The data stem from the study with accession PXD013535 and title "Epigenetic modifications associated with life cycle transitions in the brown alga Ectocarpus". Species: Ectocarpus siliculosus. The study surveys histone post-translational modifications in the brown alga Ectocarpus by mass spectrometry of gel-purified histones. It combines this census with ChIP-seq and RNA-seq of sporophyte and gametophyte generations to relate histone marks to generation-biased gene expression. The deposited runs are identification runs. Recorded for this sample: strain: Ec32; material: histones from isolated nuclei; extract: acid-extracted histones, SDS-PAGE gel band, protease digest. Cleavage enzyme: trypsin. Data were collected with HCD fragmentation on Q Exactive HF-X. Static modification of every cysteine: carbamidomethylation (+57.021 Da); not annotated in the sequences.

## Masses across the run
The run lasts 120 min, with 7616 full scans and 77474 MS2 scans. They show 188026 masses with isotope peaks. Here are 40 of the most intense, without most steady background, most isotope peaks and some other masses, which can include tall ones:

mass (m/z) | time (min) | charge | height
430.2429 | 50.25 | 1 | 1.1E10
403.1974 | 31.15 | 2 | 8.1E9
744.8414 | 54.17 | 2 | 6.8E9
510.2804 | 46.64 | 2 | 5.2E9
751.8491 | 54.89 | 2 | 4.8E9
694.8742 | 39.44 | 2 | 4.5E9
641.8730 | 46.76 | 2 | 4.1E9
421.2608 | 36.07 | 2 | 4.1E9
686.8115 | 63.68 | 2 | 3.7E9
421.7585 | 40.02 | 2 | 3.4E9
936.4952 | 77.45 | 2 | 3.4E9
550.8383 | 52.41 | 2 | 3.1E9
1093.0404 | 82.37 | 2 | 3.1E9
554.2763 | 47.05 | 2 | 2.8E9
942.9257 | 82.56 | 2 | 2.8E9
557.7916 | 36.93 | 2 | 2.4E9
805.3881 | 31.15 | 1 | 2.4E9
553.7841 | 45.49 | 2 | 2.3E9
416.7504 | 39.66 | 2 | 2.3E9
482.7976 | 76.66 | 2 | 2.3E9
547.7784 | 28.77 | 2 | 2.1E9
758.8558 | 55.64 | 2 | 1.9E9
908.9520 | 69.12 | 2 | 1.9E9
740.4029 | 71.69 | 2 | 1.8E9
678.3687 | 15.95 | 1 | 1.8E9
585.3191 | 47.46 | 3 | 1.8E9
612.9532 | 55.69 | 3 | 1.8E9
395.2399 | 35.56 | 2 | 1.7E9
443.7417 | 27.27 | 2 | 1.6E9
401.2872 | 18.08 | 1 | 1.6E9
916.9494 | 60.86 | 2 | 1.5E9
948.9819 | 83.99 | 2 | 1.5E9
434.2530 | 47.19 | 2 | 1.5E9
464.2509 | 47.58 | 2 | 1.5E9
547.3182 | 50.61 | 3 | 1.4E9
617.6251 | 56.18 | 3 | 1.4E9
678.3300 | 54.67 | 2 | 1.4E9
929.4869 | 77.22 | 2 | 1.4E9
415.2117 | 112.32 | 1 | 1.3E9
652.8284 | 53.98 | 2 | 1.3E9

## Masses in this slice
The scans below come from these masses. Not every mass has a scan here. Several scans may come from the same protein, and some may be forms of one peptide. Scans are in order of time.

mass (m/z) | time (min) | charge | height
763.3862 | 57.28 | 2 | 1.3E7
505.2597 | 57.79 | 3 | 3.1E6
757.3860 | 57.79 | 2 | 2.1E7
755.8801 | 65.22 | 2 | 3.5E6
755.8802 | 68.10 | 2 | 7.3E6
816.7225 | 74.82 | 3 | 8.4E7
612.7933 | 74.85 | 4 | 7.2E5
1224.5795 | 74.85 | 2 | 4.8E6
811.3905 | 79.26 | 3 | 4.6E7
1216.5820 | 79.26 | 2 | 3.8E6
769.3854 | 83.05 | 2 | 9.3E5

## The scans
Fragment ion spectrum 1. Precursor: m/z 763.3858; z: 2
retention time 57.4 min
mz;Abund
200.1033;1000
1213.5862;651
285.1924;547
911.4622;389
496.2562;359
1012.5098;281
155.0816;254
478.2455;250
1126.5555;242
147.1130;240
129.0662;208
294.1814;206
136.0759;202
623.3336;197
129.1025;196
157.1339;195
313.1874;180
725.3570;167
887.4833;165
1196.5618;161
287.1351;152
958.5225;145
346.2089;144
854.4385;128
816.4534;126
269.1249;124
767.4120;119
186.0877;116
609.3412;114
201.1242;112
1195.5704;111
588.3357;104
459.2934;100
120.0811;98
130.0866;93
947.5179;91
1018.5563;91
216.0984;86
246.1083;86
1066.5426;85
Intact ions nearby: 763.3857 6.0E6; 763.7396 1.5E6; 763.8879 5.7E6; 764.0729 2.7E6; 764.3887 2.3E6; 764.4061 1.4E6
Plausible peptides: {"AGAISNTGSGTIW[Oxidation]FK": "medium"}
Protein: Asn/thr-rich large protein family protein (Esi_0024_0055, D8LJ44), if the peptide is right
Annotation:
* 120.0811 = Imm-F
* 129.0662 = b2
* 129.1025 = y1-H2O
* 130.0866 = y1-NH3
* 147.1130 = y1
* 200.1033 = b3
* 201.1242 = internal-IS
* 216.0984 = internal-NT
* 246.1083 = internal-TGS
* 285.1924 = a4
* 294.1814 = y2
* 313.1874 = b4
* 478.2455 = y3-H2O
* 496.2562 = y3
* 609.3412 = y4
* 767.4120 = y6
* 854.4385 = y7
* 911.4622 = y8
* 1012.5098 = y9
* 1126.5555 = y10
* 1195.5704 = y11-H2O
* 1196.5618 = y11-NH3
* 1213.5862 = y11

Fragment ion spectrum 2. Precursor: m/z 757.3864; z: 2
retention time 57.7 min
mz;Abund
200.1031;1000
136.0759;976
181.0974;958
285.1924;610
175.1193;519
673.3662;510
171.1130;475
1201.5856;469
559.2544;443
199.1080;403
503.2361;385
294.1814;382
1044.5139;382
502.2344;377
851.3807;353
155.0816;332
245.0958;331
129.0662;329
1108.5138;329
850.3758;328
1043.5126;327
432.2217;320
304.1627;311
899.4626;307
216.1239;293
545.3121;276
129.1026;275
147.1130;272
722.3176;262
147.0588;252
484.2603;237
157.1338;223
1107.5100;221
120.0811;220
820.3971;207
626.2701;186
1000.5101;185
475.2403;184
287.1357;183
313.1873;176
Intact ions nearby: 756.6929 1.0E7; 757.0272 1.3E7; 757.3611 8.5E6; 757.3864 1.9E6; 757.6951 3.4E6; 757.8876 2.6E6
Plausible peptides: {"AGAISNTGSGTIW[Trp->Kynurenin]FK": "fairly high"}
Protein: Asn/thr-rich large protein family protein (Esi_0024_0055, D8LJ44)
Annotation:
* 120.0811 = Imm-F
* 129.0662 = b2
* 129.1026 = y1-H2O
* 147.1130 = y1
* 200.1031 = b3
* 285.1924 = a4
* 294.1814 = y2
* 313.1873 = b4
* 484.2603 = y3
* 899.4626 = y8
* 1000.5101 = y9
* 1201.5856 = y11

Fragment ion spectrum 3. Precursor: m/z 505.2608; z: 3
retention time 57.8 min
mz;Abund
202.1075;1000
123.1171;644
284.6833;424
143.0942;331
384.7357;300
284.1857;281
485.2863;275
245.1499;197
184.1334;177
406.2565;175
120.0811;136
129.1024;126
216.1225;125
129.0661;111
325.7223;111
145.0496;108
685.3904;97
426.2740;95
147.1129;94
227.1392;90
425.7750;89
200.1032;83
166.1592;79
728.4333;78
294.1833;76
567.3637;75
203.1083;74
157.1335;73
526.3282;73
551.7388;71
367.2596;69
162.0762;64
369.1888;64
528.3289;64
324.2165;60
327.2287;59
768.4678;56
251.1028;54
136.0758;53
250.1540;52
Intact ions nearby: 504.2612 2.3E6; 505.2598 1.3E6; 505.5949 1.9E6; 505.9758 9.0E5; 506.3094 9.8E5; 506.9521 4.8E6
Plausible peptides: {"AGAISNTGSGTIW[Trp->Kynurenin]FK": "very low"}
Protein: Asn/thr-rich large protein family protein (Esi_0024_0055, D8LJ44), if the peptide is right
Annotation:
* 120.0811 = Imm-F
* 129.0661 = b2
* 129.1024 = y1-H2O
* 147.1129 = y1
* 200.1032 = b3
* 294.1833 = y2

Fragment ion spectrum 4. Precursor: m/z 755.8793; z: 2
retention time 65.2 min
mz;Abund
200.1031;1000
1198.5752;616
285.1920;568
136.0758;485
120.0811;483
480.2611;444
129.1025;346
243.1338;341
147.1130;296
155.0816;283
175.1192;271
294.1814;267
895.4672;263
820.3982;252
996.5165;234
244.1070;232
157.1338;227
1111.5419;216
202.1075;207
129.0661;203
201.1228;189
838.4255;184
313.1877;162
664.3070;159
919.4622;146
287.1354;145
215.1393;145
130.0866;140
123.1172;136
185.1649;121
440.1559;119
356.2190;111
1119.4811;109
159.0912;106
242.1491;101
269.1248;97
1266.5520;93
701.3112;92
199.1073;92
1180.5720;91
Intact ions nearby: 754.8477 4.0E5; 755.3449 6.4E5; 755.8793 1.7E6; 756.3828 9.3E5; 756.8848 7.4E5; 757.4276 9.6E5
Relative to scan 2, this peptide measures about 3.01 Da lighter. Shared peaks include that scan's b2, b3, b4, y1 and y2. Moved by the same mass: that scan's y11 to 1198.5752.
Plausible peptides: {"AGAISN[Deamidated]TGSGTIWFK": "high"}
Protein: Asn/thr-rich large protein family protein (Esi_0024_0055, D8LJ44)
Annotation:
* 120.0811 = Imm-F
* 129.0661 = b2
* 129.1025 = y1-H2O
* 130.0866 = y1-NH3
* 147.1130 = y1
* 159.0912 = Imm-W
* 200.1031 = b3
* 201.1228 = internal-IS
* 215.1393 = internal-TI
* 242.1491 = internal-GAI
* 285.1920 = a4
* 294.1814 = y2
* 313.1877 = b4
* 480.2611 = y3
* 895.4672 = y8
* 996.5165 = y9
* 1111.5419 = y10
* 1180.5720 = y11-H2O
* 1198.5752 = y11

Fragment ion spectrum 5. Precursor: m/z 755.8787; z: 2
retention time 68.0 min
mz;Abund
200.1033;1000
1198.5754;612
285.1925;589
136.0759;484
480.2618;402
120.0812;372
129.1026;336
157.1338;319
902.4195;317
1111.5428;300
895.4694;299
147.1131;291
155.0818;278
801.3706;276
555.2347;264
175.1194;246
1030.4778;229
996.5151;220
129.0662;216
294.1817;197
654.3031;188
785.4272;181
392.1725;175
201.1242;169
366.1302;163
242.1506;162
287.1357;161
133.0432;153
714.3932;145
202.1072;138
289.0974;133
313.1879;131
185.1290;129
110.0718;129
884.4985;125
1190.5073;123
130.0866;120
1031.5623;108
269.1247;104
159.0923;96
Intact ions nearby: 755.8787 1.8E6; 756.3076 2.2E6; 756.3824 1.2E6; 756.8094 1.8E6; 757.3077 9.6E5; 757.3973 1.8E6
The same precursor as scan 4, but 3 min later. Shared peaks include scan 4's b4, y1, y2, y3, y8, y9, y10 and y11.
Plausible peptides: {"AGAISN[Deamidated]TGSGTIWFK": "high"}
Protein: Asn/thr-rich large protein family protein (Esi_0024_0055, D8LJ44)
Annotation:
* 120.0812 = Imm-F
* 129.0662 = b2
* 129.1026 = y1-H2O
* 130.0866 = y1-NH3
* 147.1131 = y1
* 157.1338 = internal-AI-CO
* 159.0923 = Imm-W
* 185.1290 = internal-AI
* 200.1033 = b3
* 201.1242 = internal-IS
* 242.1506 = internal-GAI
* 285.1925 = a4
* 294.1817 = y2
* 313.1879 = b4
* 480.2618 = y3
* 895.4694 = y8
* 996.5151 = y9
* 1111.5428 = y10
* 1198.5754 = y11

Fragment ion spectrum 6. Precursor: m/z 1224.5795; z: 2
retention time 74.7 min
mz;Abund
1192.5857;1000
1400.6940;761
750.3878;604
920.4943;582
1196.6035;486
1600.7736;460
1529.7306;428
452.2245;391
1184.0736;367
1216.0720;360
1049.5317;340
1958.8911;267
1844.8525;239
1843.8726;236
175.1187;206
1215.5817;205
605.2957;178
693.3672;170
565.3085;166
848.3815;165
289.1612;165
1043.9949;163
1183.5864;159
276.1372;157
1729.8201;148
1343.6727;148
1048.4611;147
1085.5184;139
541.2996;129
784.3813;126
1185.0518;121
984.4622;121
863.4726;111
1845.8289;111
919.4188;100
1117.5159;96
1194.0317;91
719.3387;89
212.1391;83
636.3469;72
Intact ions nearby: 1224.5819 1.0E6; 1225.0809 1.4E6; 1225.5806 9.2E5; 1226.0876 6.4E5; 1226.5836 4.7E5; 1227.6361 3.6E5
Plausible peptides: {"LTM[Oxidation]KDNEAEGFFEGLGGAIYNR": "high"}
Protein: Asn/thr-rich large protein family protein (Esi_0024_0055, D8LJ44)
Annotation:
* 175.1187 = y1
* 276.1372 = internal-M[Oxidation]K
* 289.1612 = y2
* 452.2245 = y3
* 541.2996 = b5-CH4SO
* 565.3085 = y4
* 605.2957 = b5
* 636.3469 = y5
* 693.3672 = y6
* 719.3387 = b6
* 750.3878 = y7
* 784.3813 = b7-CH4SO
* 848.3815 = b7
* 863.4726 = y8
* 919.4188 = b8
* 920.4943 = y9
* 984.4622 = b9-CH4SO
* 1043.9949 = y19 2+
* 1048.4611 = b9
* 1049.5317 = y10
* 1085.5184 = y20-CH4SO 2+
* 1117.5159 = y20 2+
* 1192.5857 = p-CH4SO 2+
* 1196.6035 = y11
* 1215.5817 = p-H2O 2+
* 1216.0720 = p-NH3 2+
* 1343.6727 = y12
* 1400.6940 = y13
* 1529.7306 = y14
* 1600.7736 = y15
* 1729.8201 = y16
* 1843.8726 = y17
* 1958.8911 = y18

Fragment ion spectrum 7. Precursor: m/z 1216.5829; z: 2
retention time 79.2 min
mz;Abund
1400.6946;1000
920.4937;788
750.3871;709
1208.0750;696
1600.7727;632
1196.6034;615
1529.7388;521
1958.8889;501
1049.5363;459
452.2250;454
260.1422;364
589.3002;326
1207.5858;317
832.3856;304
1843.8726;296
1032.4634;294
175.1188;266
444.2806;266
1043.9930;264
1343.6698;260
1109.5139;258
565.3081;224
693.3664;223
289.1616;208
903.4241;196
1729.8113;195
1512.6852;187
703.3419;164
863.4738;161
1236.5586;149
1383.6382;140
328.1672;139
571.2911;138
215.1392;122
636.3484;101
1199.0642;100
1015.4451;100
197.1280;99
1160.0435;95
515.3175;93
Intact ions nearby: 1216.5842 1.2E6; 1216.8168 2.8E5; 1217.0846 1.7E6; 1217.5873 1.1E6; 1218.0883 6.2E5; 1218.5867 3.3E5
Compared with scan 6, this peptide measures about 15.99 Da lighter. Shared peaks include that scan's y12, y13, y14, y15, y16, y17, y18 and y19 2+. Shifted by that mass: scan 6's b5 to 589.3002, b6 to 703.3419, b7 to 832.3856, b8 to 903.4241, b9 to 1032.4634.
Plausible peptides: {"LTMKDNEAEGFFEGLGGAIYNR": "high"}
Protein: Asn/thr-rich large protein family protein (Esi_0024_0055, D8LJ44)
Annotation:
* 175.1188 = y1
* 197.1280 = b2-H2O
* 215.1392 = b2
* 260.1422 = internal-MK
* 289.1616 = y2
* 328.1672 = b3-H2O
* 452.2250 = y3
* 565.3081 = y4
* 571.2911 = b5-H2O
* 589.3002 = b5
* 636.3484 = y5
* 693.3664 = y6
* 703.3419 = b6
* 750.3871 = y7
* 832.3856 = b7
* 863.4738 = y8
* 903.4241 = b8
* 920.4937 = y9
* 1015.4451 = b9-NH3
* 1032.4634 = b9
* 1043.9930 = y19 2+
* 1049.5363 = y10
* 1109.5139 = y20 2+
* 1160.0435 = y21 2+
* 1196.6034 = y11
* 1207.5858 = p-H2O 2+
* 1208.0750 = p-NH3 2+
* 1236.5586 = b11
* 1343.6698 = y12
* 1400.6946 = y13
* 1529.7388 = y14
* 1600.7727 = y15
* 1729.8113 = y16
* 1843.8726 = y17
* 1958.8889 = y18

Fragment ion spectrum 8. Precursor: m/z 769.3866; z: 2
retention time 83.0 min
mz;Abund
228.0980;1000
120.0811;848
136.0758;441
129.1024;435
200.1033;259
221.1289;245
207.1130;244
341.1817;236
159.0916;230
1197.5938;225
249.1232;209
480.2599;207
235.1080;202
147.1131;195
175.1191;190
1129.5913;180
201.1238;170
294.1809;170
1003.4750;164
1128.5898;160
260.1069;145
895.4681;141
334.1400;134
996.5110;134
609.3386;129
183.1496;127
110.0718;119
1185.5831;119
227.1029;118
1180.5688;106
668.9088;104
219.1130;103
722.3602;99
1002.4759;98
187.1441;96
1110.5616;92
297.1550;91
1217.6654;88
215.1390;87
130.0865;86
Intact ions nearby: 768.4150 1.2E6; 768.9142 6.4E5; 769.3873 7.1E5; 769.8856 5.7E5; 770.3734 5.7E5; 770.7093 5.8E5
Compared with scan 4, the neutral mass is about 27.01 Da heavier. Shared peaks include scan 4's y1, y2, y3, y8 and y9.
Plausible peptides: {"[Formyl]-AGAISNTGSGTIWFK": "fairly high"}
Protein: Asn/thr-rich large protein family protein (Esi_0024_0055, D8LJ44)
Annotation:
* 120.0811 = Imm-F
* 129.1024 = y1-H2O
* 130.0865 = y1-NH3
* 147.1131 = y1
* 159.0916 = Imm-W
* 187.1441 = internal-TI-CO
* 200.1033 = a3
* 201.1238 = internal-IS
* 215.1390 = internal-TI
* 228.0980 = b3
* 294.1809 = y2
* 341.1817 = b4
* 480.2599 = y3
* 895.4681 = y8
* 996.5110 = y9
* 1110.5616 = y10
* 1180.5688 = y11-NH3
* 1197.5938 = y11

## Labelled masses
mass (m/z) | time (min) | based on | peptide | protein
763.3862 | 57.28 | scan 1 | AGAISNTGSGTIW[Oxidation]FK (uncertain) | Asn/thr-rich large protein family protein (D8LJ44), if the peptide is right
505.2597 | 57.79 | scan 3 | AGAISNTGSGTIW[Trp->Kynurenin]FK (only a guess) | Asn/thr-rich large protein family protein (D8LJ44), if the peptide is right
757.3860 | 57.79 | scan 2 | AGAISNTGSGTIW[Trp->Kynurenin]FK | Asn/thr-rich large protein family protein (D8LJ44)
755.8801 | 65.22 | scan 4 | AGAISN[Deamidated]TGSGTIWFK | Asn/thr-rich large protein family protein (D8LJ44)
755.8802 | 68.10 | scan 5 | AGAISN[Deamidated]TGSGTIWFK | Asn/thr-rich large protein family protein (D8LJ44)
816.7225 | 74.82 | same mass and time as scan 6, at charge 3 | LTM[Oxidation]KDNEAEGFFEGLGGAIYNR | Asn/thr-rich large protein family protein (D8LJ44)
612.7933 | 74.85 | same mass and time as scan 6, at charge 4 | LTM[Oxidation]KDNEAEGFFEGLGGAIYNR | Asn/thr-rich large protein family protein (D8LJ44)
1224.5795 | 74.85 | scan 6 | LTM[Oxidation]KDNEAEGFFEGLGGAIYNR | Asn/thr-rich large protein family protein (D8LJ44)
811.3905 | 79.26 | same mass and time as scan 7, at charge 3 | LTMKDNEAEGFFEGLGGAIYNR | Asn/thr-rich large protein family protein (D8LJ44)
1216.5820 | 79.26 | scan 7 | LTMKDNEAEGFFEGLGGAIYNR | Asn/thr-rich large protein family protein (D8LJ44)
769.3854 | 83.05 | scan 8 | [Formyl]-AGAISNTGSGTIWFK | Asn/thr-rich large protein family protein (D8LJ44)

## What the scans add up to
- Scans 2, 4, 5, 6, 7 and 8: 2 peptides of Asn/thr-rich large protein family protein (Esi_0024_0055, D8LJ44). These scans cover residues 187-201 and 204-225 of its 381 residues. Scans 1 and 3 may belong here too.